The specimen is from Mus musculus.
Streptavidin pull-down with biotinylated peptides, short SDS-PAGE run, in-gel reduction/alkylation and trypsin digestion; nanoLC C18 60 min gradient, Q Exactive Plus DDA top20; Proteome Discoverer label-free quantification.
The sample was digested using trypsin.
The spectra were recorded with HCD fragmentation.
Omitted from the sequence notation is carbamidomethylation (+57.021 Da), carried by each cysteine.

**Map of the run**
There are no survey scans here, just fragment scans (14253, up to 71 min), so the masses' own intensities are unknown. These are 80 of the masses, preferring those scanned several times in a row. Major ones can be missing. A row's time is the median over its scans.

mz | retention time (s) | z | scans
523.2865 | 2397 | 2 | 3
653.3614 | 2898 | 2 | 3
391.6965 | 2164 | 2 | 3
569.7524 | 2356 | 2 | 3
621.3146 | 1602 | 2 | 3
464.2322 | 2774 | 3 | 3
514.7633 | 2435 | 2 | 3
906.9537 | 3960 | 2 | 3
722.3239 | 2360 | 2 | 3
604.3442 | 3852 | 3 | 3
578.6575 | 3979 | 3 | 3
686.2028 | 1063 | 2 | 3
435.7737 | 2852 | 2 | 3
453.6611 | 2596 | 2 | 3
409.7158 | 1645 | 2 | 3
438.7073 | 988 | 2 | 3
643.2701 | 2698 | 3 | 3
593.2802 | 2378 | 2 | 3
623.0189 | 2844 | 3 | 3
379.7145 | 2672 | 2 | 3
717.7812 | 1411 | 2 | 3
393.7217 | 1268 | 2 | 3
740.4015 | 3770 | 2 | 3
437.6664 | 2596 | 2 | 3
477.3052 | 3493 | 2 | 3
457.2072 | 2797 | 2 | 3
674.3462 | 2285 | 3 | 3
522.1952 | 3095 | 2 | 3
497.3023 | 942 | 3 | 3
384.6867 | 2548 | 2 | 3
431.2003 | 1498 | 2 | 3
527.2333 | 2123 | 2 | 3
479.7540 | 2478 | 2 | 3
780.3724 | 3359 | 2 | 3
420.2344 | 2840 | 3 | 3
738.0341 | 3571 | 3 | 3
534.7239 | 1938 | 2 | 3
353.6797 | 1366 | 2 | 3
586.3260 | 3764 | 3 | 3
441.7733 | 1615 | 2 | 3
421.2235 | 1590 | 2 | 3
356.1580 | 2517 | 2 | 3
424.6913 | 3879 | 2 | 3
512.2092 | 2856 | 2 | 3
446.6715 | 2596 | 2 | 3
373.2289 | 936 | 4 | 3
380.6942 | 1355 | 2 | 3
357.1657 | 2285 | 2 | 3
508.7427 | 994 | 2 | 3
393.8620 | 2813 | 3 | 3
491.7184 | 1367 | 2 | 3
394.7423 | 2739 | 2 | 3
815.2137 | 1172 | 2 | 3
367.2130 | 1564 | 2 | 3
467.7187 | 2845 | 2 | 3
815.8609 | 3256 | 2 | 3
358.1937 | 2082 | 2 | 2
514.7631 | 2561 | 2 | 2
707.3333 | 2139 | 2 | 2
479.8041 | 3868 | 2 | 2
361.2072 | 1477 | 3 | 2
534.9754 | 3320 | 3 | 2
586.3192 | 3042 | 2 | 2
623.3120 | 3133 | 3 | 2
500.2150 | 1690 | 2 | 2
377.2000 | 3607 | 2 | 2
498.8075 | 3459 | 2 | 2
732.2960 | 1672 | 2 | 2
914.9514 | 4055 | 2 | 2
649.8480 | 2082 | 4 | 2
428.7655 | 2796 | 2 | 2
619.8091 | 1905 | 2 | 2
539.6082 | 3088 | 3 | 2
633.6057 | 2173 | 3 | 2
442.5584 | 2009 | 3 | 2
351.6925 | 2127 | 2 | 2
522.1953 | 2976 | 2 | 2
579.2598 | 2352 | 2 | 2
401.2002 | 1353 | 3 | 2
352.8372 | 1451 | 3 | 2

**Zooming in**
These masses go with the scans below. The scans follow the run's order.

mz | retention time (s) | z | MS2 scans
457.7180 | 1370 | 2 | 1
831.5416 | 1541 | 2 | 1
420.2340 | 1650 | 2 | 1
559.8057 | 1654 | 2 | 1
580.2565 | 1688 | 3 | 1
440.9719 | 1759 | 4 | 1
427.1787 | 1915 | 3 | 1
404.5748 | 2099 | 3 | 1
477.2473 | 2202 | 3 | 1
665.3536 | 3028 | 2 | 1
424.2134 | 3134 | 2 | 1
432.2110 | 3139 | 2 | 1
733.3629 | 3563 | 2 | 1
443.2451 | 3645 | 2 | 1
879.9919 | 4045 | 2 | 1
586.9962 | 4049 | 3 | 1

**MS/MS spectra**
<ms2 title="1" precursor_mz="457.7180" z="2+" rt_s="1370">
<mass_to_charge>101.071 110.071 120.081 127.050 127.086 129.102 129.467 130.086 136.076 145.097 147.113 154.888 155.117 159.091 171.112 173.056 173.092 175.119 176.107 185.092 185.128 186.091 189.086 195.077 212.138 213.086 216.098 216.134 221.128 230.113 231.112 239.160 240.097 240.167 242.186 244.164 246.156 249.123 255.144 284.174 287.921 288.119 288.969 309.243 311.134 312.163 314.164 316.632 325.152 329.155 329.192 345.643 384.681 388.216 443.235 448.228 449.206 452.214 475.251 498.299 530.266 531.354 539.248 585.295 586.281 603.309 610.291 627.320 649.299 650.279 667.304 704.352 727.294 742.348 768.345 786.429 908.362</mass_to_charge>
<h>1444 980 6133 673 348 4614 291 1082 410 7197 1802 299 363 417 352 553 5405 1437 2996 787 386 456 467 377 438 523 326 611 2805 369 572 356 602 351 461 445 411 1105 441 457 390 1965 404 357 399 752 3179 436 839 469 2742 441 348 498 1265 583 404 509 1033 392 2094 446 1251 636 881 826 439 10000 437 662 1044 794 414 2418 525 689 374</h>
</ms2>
Sequence: TADPSNPGR (almost certain)
Ion assignments: 175.12 (y1), 329.19 (y3), 443.24 (y4), 530.27 (y5), 627.32 (y6), 314.16 (y6^2), 742.35 (y7), 173.09 (b2), 288.12 (b3), 312.16 (y3-NH3), 610.29 (y6-NH3), 145.10 (a2), 449.21 (prec-NH3^2), 185.09 (int. PS), 213.09 (int. DP)

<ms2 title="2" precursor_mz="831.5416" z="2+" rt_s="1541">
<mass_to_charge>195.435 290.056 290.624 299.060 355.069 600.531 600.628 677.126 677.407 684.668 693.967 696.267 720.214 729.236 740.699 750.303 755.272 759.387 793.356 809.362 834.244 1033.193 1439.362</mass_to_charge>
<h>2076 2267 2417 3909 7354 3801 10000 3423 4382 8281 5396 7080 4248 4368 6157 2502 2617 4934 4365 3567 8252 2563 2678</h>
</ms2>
Sequence: unidentified

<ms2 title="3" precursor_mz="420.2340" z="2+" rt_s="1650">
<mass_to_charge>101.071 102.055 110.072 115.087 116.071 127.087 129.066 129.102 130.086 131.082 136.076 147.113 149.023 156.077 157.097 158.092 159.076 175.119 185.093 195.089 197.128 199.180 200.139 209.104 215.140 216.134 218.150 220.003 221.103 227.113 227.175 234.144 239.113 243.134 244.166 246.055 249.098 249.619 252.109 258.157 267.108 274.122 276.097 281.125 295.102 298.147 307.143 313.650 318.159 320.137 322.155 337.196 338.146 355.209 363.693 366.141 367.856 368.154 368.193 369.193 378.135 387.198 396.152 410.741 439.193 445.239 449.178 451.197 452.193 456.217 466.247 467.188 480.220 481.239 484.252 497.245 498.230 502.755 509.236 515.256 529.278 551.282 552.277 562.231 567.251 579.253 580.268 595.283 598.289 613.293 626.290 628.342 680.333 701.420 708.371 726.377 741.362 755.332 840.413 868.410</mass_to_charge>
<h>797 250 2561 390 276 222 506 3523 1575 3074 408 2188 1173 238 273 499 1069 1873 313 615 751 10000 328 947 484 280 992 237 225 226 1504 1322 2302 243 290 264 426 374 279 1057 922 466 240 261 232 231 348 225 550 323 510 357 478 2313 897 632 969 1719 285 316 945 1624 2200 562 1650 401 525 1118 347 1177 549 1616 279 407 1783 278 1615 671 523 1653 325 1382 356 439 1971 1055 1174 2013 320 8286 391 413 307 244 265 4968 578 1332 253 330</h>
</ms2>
Sequence: LLEEHAK (almost certain)
Ion assignments: 147.11 (y1), 218.15 (y2), 355.21 (y3), 484.25 (y4), 613.29 (y5), 726.38 (y6), 363.69 (y6^2), 227.18 (b2), 129.10 (y1-H2O), 130.09 (y1-NH3), 200.14 (y2-H2O), 337.20 (y3-H2O), 595.28 (y5-H2O), 298.15 (y5-H2O^2), 708.37 (y6-H2O), 199.18 (a2), 320.14 (int. EHA-H2O), 338.15 (int. EHA), 396.15 (int. EEH), 467.19 (int. EEHA), 509.24 (int. LEEH), 102.06 (imm(E)), 110.07 (imm(H))

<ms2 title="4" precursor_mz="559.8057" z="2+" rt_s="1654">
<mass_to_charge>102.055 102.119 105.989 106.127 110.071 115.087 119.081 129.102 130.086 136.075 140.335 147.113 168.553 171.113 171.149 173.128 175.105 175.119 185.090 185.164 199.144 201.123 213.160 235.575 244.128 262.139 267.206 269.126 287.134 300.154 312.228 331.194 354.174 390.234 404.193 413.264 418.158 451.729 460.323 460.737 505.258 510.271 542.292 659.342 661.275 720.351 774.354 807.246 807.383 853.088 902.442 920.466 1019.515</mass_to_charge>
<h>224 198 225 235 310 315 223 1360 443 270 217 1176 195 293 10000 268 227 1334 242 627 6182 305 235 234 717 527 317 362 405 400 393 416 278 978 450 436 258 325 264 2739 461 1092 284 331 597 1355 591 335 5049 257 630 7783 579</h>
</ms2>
Sequence: VVLSSQDKDK (almost certain)
Ion assignments: 147.11 (y1), 262.14 (y2), 390.23 (y3), 505.26 (y4), 720.35 (y6), 807.38 (y7), 404.19 (y7^2), 920.47 (y8), 460.74 (y8^2), 510.27 (y9^2), 199.14 (b2), 312.23 (b3), 129.10 (y1-H2O), 130.09 (y1-NH3), 244.13 (y2-H2O), 451.73 (y8-H2O^2), 171.15 (a2), 173.13 (int. LS-CO), 185.16 (int. VL-CO), 201.12 (int. LS), 213.16 (int. VL), 418.16 (int. SSQD)

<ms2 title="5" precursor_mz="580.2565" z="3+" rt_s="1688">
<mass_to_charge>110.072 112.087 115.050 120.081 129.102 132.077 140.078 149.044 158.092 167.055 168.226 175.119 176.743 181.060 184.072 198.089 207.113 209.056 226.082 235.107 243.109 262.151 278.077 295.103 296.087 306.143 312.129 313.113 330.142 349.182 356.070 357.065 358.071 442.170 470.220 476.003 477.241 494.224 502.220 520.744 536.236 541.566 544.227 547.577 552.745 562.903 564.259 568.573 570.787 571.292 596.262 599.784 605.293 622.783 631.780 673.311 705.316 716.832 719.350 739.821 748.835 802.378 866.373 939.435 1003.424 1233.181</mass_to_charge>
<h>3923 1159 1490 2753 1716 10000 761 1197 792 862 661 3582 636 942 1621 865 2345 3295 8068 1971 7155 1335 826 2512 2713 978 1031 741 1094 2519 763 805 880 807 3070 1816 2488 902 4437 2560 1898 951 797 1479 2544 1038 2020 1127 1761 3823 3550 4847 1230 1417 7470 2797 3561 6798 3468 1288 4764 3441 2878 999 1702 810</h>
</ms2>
Sequence: NQSFASTHM(+15.99)NQQSSR (almost certain)
Ion assignments: 175.12 (y1), 262.15 (y2), 349.18 (y3), 477.24 (y4), 605.29 (y5), 719.35 (y6), 866.37 (y7), 1003.42 (y8), 502.22 (y8^2), 552.75 (y9^2), 596.26 (y10^2), 631.78 (y11^2), 705.32 (y12^2), 748.84 (y13^2), 243.11 (b2), 330.14 (b3), 158.09 (y1-NH3), 802.38 (y7-CH4SO), 939.44 (y8-CH4SO), 470.22 (y8-CH4SO^2), 520.74 (y9-CH4SO^2), 544.23 (y9-NH3^2), 564.26 (y10-CH4SO^2), 599.78 (y11-CH4SO^2), 622.78 (y11-H2O^2), 673.31 (y12-CH4SO^2), 716.83 (y13-CH4SO^2), 739.82 (y13-H2O^2), 226.08 (b2-NH3), 312.13 (b3-H2O), 313.11 (b3-NH3), 207.11 (int. SF-CO), 235.11 (int. SF), 306.14 (int. SFA), 110.07 (imm(H)), 112.09 (imm(R-NH3)), 120.08 (imm(F))

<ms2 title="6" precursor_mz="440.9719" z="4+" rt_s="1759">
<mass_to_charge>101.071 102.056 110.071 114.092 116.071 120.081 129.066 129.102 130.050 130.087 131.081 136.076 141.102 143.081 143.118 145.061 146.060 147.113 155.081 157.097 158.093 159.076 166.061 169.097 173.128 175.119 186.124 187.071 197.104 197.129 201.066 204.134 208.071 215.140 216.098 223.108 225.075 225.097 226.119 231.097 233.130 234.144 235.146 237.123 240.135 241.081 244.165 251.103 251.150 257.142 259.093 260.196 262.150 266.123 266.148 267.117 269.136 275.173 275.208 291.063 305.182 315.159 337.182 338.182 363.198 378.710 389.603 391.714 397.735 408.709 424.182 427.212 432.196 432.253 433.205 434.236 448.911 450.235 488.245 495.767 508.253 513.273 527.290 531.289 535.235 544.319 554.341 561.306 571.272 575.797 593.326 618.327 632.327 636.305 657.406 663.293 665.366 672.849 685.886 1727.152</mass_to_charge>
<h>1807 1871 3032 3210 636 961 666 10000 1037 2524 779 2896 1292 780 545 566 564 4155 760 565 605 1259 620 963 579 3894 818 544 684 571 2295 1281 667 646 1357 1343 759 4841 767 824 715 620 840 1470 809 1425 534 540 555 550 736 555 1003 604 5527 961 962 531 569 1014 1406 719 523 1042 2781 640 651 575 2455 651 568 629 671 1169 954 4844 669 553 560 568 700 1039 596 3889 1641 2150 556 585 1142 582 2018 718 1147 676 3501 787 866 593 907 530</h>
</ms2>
Sequence: KKLEEEEEGSAPATSR (highly likely)
Ion assignments: 175.12 (y1), 262.15 (y2), 363.20 (y3), 434.24 (y4), 531.29 (y5), 266.15 (y5^2), 129.10 (b2^2), 508.25 (b8^2), 158.09 (y1-NH3), 513.27 (y5-H2O), 257.14 (y5-H2O^2), 571.27 (b10-H2O^2), 216.10 (int. GSA), 240.14 (int. APA), 102.06 (imm(E))

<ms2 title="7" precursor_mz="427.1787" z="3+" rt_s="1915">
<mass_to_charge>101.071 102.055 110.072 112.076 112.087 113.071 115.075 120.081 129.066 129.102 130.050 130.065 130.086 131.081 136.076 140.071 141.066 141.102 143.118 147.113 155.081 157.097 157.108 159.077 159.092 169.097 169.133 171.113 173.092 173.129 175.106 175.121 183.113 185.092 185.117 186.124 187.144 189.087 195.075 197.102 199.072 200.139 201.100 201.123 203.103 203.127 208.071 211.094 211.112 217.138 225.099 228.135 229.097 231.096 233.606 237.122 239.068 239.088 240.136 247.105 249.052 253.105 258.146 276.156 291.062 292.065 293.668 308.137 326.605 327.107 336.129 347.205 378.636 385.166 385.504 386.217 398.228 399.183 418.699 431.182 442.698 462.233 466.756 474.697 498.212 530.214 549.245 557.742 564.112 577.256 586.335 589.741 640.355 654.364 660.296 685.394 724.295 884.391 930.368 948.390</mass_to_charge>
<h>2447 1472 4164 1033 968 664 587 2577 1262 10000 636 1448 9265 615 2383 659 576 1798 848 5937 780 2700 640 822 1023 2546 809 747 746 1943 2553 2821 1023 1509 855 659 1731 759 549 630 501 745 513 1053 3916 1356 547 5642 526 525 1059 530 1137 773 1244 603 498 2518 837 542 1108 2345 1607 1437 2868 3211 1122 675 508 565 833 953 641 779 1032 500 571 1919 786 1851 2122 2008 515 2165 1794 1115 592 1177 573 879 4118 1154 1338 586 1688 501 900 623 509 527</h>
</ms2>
Sequence: TTESHM(+15.99)DWEK (almost certain)
Ion assignments: 147.11 (y1), 276.16 (y2), 462.23 (y3), 577.26 (y4), 724.30 (y5), 431.18 (y6^2), 948.39 (y7), 474.70 (y7^2), 589.74 (y9^2), 203.10 (b2), 129.10 (y1-H2O), 130.09 (y1-NH3), 258.15 (y2-H2O), 660.30 (y5-CH4SO), 399.18 (y6-CH4SO^2), 884.39 (y7-CH4SO), 930.37 (y7-H2O), 442.70 (y7-CH4SO^2), 530.21 (y8-H2O^2), 557.74 (y9-CH4SO^2), 185.09 (b2-H2O), 175.11 (a2), 102.06 (imm(E)), 110.07 (imm(H)), 159.09 (imm(W))

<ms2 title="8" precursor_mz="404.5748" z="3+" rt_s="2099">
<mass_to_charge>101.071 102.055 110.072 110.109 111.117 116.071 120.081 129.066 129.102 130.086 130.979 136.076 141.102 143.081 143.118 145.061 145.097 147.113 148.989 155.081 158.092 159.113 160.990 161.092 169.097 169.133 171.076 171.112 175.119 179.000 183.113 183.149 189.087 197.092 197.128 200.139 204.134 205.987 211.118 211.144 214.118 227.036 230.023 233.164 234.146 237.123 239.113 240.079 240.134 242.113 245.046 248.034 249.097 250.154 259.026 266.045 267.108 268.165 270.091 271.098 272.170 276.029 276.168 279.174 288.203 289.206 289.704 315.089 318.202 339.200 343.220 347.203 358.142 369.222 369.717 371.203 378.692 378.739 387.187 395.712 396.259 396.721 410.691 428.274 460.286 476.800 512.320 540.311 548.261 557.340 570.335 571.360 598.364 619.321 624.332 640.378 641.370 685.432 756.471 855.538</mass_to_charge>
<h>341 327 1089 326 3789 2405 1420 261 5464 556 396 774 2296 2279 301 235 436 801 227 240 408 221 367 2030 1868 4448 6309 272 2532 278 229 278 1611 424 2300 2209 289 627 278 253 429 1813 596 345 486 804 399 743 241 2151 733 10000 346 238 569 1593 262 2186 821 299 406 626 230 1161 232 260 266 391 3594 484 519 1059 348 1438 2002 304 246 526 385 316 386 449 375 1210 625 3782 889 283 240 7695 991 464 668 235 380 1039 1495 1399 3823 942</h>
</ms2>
Sequence: STAPVAKPLATR (almost certain)
Ion assignments: 175.12 (y1), 276.17 (y2), 347.20 (y3), 460.29 (y4), 557.34 (y5), 279.17 (y5^2), 685.43 (y6), 343.22 (y6^2), 756.47 (y7), 378.74 (y7^2), 855.54 (y8), 428.27 (y8^2), 476.80 (y9^2), 318.20 (y9^3), 512.32 (y10^2), 189.09 (b2), 158.09 (y1-NH3), 540.31 (y5-NH3), 171.08 (b2-H2O), 242.11 (b3-H2O), 161.09 (a2), 268.17 (int. APV), 339.20 (int. APVA), 396.26 (int. PVAK)

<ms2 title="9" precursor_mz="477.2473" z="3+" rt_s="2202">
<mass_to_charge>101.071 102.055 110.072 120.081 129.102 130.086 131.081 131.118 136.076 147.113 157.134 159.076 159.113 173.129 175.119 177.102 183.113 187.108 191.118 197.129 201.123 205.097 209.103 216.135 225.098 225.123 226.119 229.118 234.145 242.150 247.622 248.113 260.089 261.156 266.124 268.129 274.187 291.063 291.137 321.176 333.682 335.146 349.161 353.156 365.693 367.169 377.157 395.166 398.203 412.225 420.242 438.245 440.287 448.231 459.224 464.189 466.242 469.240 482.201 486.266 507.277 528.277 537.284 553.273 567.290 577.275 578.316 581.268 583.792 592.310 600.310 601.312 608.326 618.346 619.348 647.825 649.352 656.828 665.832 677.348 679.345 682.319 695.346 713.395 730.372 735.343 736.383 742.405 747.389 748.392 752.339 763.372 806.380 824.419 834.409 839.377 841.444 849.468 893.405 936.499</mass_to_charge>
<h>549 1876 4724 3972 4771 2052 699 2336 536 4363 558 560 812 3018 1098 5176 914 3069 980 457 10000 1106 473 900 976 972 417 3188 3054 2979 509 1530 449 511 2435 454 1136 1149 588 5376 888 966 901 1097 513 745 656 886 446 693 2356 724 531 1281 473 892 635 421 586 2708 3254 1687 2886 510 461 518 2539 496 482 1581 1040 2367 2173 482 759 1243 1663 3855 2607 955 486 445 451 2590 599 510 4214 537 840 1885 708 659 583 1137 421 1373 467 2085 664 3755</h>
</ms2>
Sequence: VEGAHSLSAASVSSK (almost certain)
Ion assignments: 147.11 (y1), 234.15 (y2), 321.18 (y3), 420.24 (y4), 507.28 (y5), 578.32 (y6), 649.35 (y7), 736.38 (y8), 849.47 (y9), 936.50 (y10), 537.28 (y11^2), 601.31 (y13^2), 665.83 (y14^2), 229.12 (b2), 247.62 (b5^2), 581.27 (b6), 291.14 (b6^2), 129.10 (y1-H2O), 130.09 (y1-NH3), 216.14 (y2-H2O), 528.28 (y11-H2O^2), 592.31 (y13-H2O^2), 656.83 (y14-H2O^2), 268.13 (b3-H2O), 763.37 (b8-H2O), 834.41 (b9-H2O), 201.12 (a2), 553.27 (a6), 131.08 (int. SA-CO), 159.08 (int. SA), 159.11 (int. SV-CO), 187.11 (int. SV), 209.10 (int. AH), 225.10 (int. HS), 266.12 (int. GAH), 353.16 (int. GAHS), 395.17 (int. EGAH), 102.06 (imm(E)), 110.07 (imm(H))

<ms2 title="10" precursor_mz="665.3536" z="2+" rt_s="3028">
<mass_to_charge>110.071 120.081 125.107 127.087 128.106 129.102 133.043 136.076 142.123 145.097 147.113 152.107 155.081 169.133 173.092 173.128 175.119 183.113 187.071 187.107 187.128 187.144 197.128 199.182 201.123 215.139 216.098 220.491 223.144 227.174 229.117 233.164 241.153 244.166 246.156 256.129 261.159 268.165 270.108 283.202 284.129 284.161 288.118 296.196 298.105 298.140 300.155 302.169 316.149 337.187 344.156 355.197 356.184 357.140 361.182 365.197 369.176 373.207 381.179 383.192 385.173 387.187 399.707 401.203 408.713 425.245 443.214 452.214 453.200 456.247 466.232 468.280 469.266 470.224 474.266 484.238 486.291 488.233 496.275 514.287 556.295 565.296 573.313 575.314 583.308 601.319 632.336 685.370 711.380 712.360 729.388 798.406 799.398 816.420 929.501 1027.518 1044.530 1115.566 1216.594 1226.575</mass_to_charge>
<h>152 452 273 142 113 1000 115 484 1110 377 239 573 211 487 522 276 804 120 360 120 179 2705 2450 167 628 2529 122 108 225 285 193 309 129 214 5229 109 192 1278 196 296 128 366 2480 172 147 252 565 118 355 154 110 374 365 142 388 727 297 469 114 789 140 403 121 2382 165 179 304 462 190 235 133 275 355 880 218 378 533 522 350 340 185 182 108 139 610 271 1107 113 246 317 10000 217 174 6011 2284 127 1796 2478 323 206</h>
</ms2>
Sequence: LTADLSPGTIDAR (almost certain)
Ion assignments: 175.12 (y1), 246.16 (y2), 361.18 (y3), 474.27 (y4), 575.31 (y5), 632.34 (y6), 729.39 (y7), 365.20 (y7^2), 816.42 (y8), 408.71 (y8^2), 929.50 (y9), 1044.53 (y10), 1115.57 (y11), 215.14 (b2), 401.20 (b4), 514.29 (b5), 601.32 (b6), 344.16 (y3-NH3), 711.38 (y7-H2O), 712.36 (y7-NH3), 798.41 (y8-H2O), 799.40 (y8-NH3), 399.71 (y8-H2O^2), 456.25 (y9-H2O^2), 197.13 (b2-H2O), 268.17 (b3-H2O), 383.19 (b4-H2O), 496.28 (b5-H2O), 583.31 (b6-H2O), 187.14 (a2), 373.21 (a4), 486.29 (a5), 127.09 (int. PG-CO), 145.10 (int. TA-CO), 155.08 (int. PG), 173.09 (int. TA), 173.13 (int. LS-CO), 183.11 (int. LS-H2O), 187.07 (int. AD), 201.12 (int. LS), 229.12 (int. DL), 256.13 (int. PGT), 270.11 (int. TAD-H2O), 288.12 (int. TAD), 298.14 (int. DLS-H2O), 300.16 (int. ADL), 316.15 (int. DLS), 355.20 (int. LSPG), 387.19 (int. ADLS), 484.24 (int. PGTID)

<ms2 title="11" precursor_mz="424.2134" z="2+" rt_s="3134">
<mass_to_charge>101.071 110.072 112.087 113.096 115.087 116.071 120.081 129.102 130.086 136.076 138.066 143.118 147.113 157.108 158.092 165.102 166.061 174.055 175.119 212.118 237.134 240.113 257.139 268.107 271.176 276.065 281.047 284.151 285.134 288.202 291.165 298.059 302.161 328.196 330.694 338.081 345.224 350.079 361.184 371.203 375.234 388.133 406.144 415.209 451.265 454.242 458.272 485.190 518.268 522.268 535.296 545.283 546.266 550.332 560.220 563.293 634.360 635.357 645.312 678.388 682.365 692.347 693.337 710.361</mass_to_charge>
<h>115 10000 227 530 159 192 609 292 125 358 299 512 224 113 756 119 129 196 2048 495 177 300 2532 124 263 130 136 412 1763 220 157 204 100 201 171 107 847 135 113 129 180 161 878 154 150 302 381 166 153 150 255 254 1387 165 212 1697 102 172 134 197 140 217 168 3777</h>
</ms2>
Sequence: HFGMLSR (more likely than not); else HFGMSLR (less likely)
The peaks leave doubt about the order of one residue pair.
Ion assignments for the leading candidate: 175.12 (y1), 375.23 (y3), 563.29 (y5), 710.36 (y6), 285.13 (b2), 157.11 (y1-H2O), 158.09 (y1-NH3), 545.28 (y5-H2O), 546.27 (y5-NH3), 692.35 (y6-H2O), 693.34 (y6-NH3), 257.14 (a2), 415.21 (prec-H2O^2), 110.07 (imm(H)), 112.09 (imm(R-NH3)), 120.08 (imm(F))

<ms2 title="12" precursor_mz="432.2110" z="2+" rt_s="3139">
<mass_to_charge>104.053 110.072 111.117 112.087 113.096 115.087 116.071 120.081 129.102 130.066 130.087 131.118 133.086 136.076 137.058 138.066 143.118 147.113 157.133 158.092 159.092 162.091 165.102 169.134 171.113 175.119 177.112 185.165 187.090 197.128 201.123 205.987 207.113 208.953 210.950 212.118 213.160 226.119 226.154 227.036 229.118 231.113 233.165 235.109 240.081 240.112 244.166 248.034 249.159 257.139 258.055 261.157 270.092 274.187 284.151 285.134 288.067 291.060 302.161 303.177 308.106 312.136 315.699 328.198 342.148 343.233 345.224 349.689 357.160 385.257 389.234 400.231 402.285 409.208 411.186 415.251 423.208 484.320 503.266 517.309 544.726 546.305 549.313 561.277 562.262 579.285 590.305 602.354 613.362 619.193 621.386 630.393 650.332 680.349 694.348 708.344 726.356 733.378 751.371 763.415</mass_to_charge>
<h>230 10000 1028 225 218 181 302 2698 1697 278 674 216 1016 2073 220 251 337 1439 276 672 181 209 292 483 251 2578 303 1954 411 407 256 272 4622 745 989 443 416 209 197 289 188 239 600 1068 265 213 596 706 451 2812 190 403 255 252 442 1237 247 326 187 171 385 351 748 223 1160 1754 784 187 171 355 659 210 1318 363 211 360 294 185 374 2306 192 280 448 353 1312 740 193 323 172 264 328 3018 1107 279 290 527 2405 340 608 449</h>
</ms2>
Sequence: HFGM(+15.99)LSR (more likely than not)
Ion assignments: 175.12 (y1), 579.29 (y5), 726.36 (y6), 285.13 (b2), 158.09 (y1-NH3), 561.28 (y5-H2O), 562.26 (y5-NH3), 708.34 (y6-H2O), 257.14 (a2), 423.21 (prec-H2O^2), 104.05 (imm(M)), 110.07 (imm(H)), 112.09 (imm(R-NH3)), 120.08 (imm(F))

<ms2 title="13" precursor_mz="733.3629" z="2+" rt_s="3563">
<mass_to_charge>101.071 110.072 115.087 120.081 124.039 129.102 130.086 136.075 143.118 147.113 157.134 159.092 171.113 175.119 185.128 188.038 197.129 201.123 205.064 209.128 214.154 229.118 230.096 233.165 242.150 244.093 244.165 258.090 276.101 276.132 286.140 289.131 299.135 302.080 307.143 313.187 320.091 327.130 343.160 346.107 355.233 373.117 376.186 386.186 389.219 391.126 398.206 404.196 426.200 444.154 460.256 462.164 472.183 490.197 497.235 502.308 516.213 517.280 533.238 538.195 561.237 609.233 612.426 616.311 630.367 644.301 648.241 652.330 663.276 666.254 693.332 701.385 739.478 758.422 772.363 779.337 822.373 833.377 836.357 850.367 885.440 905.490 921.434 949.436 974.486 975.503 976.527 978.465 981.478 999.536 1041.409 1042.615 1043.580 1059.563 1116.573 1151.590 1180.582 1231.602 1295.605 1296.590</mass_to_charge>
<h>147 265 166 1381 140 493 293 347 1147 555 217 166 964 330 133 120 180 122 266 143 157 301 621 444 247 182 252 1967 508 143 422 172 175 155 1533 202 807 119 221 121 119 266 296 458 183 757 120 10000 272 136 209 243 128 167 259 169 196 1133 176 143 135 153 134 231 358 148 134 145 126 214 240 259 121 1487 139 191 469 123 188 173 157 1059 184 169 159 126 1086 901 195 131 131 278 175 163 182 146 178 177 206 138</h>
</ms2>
Sequence: VADGM(+15.99)AFGALLPCK (almost certain)
Ion assignments: 147.11 (y1), 307.14 (y2), 404.20 (y3), 517.28 (y4), 630.37 (y5), 758.42 (y7), 905.49 (y8), 976.53 (y9), 1180.58 (y11), 1295.61 (y12), 171.11 (b2), 286.14 (b3), 343.16 (b4), 490.20 (b5), 561.24 (b6), 836.36 (b9), 949.44 (b10), 129.10 (y1-H2O), 130.09 (y1-NH3), 289.13 (y2-H2O), 386.19 (y3-H2O), 1059.56 (y10-CH4SO), 426.20 (b5-CH4SO), 472.18 (b5-H2O), 497.24 (b6-CH4SO), 644.30 (b7-CH4SO), 772.36 (b9-CH4SO), 885.44 (b10-CH4SO), 143.12 (a2), 533.24 (a6), 157.13 (int. AL-CO), 185.13 (int. AL), 205.06 (int. GM(+15.99)), 230.10 (int. PC-CO), 242.15 (int. GAL), 244.09 (int. ADG), 258.09 (int. PC), 276.10 (int. GM(+15.99)A), 276.13 (int. AFG), 320.09 (int. DGM(+15.99)), 355.23 (int. GALL), 389.22 (int. FGAL), 391.13 (int. ADGM(+15.99)), 120.08 (imm(F))

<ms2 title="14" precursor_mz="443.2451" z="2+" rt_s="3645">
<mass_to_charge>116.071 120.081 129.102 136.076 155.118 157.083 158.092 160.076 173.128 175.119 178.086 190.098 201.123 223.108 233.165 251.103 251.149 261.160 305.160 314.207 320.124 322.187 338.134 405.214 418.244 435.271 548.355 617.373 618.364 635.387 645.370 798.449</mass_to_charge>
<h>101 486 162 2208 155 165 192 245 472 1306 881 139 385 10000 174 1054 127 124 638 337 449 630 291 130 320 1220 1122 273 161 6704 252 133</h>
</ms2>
Sequence: SYSLLFR (almost certain)
Ion assignments: 175.12 (y1), 322.19 (y2), 435.27 (y3), 548.36 (y4), 635.39 (y5), 798.45 (y6), 251.10 (b2), 338.13 (b3), 158.09 (y1-NH3), 305.16 (y2-NH3), 418.24 (y3-NH3), 617.37 (y5-H2O), 618.36 (y5-NH3), 320.12 (b3-H2O), 223.11 (a2), 173.13 (int. SL-CO), 201.12 (int. SL), 233.17 (int. LF-CO), 261.16 (int. LF), 314.21 (int. SLL), 120.08 (imm(F)), 136.08 (imm(Y))

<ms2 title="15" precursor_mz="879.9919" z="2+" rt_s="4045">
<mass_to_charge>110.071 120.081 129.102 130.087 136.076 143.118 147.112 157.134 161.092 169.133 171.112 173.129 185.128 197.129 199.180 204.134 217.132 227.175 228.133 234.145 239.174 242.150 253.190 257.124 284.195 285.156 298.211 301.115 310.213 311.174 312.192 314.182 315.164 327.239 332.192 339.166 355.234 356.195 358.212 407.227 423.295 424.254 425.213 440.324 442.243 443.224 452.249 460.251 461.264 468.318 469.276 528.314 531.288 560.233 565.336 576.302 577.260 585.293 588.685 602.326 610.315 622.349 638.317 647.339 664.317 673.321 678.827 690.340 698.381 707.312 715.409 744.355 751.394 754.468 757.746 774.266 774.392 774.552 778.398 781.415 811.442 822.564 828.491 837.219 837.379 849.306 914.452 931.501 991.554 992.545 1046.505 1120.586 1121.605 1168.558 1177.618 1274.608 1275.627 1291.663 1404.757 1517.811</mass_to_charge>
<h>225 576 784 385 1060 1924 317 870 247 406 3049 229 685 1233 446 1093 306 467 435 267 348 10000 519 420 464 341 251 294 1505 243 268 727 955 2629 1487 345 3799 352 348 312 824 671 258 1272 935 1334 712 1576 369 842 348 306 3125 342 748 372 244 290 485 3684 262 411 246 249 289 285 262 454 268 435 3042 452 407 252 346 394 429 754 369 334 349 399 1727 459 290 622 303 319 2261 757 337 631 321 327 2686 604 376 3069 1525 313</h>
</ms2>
Sequence: GLALLNGEYLLAAQQGK (almost certain)
Ion assignments: 147.11 (y1), 204.13 (y2), 332.19 (y3), 460.25 (y4), 531.29 (y5), 602.33 (y6), 715.41 (y7), 828.49 (y8), 991.55 (y9), 1177.62 (y11), 1291.66 (y12), 1404.76 (y13), 171.11 (b2), 242.15 (b3), 355.23 (b4), 468.32 (b5), 129.10 (y1-H2O), 130.09 (y1-NH3), 314.18 (y3-H2O), 315.16 (y3-NH3), 442.24 (y4-H2O), 443.22 (y4-NH3), 585.29 (y6-NH3), 698.38 (y7-NH3), 565.34 (b6-NH3), 622.35 (b7-NH3), 751.39 (b8-NH3), 914.45 (b9-NH3), 143.12 (a2), 327.24 (a4), 440.32 (a5), 157.13 (int. LA-CO), 185.13 (int. LA), 199.18 (int. LL-CO), 227.18 (int. LL), 228.13 (int. LN), 257.12 (int. QQ), 285.16 (int. LNG), 298.21 (int. LAL), 301.12 (int. NGE), 136.08 (imm(Y))

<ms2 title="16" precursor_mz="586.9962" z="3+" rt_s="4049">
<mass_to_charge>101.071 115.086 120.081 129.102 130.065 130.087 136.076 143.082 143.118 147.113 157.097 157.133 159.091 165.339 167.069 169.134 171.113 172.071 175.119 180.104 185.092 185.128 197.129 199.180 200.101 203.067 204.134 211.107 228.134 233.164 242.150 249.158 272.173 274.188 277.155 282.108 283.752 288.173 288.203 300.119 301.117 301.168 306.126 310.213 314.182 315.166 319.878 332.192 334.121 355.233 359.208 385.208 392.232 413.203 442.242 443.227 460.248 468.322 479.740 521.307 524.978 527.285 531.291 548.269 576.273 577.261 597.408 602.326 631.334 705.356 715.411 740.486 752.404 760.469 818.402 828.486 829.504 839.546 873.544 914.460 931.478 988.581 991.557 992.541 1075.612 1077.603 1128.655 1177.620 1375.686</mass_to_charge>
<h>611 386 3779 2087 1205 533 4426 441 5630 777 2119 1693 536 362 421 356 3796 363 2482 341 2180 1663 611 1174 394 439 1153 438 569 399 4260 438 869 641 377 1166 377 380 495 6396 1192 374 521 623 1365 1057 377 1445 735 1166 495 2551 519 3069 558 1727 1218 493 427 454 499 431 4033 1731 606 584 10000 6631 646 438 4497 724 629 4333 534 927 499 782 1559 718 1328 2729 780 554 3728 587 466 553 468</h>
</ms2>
The same neutral mass as scan 15, at another charge and at about the same time. Recurring here: scan 15's y3, y4, y5, y6, y7, y8, y9 and y11.
Sequence: GLALLNGEYLLAAQQGK (almost certain)
Ion assignments: 147.11 (y1), 204.13 (y2), 332.19 (y3), 460.25 (y4), 531.29 (y5), 602.33 (y6), 715.41 (y7), 828.49 (y8), 991.56 (y9), 1177.62 (y11), 171.11 (b2), 242.15 (b3), 355.23 (b4), 468.32 (b5), 931.48 (b9), 129.10 (y1-H2O), 130.09 (y1-NH3), 314.18 (y3-H2O), 315.17 (y3-NH3), 442.24 (y4-H2O), 443.23 (y4-NH3), 914.46 (b9-NH3), 143.12 (a2), 101.07 (imm(Q)), 136.08 (imm(Y))

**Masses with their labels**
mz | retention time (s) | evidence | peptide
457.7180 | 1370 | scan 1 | TADPSNPGR
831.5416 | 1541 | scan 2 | unknown
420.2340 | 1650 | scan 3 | LLEEHAK
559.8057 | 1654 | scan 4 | VVLSSQDKDK
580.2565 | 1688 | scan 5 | NQSFASTHM(+15.99)NQQSSR
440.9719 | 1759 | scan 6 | KKLEEEEEGSAPATSR
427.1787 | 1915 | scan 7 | TTESHM(+15.99)DWEK
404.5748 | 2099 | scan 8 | STAPVAKPLATR
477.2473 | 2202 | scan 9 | VEGAHSLSAASVSSK
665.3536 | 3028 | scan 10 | LTADLSPGTIDAR
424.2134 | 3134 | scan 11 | HFGMLSR (uncertain)
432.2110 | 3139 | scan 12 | HFGM(+15.99)LSR (uncertain)
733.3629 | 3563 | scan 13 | VADGM(+15.99)AFGALLPCK
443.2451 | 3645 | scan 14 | SYSLLFR
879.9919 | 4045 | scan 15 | GLALLNGEYLLAAQQGK
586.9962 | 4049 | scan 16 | GLALLNGEYLLAAQQGK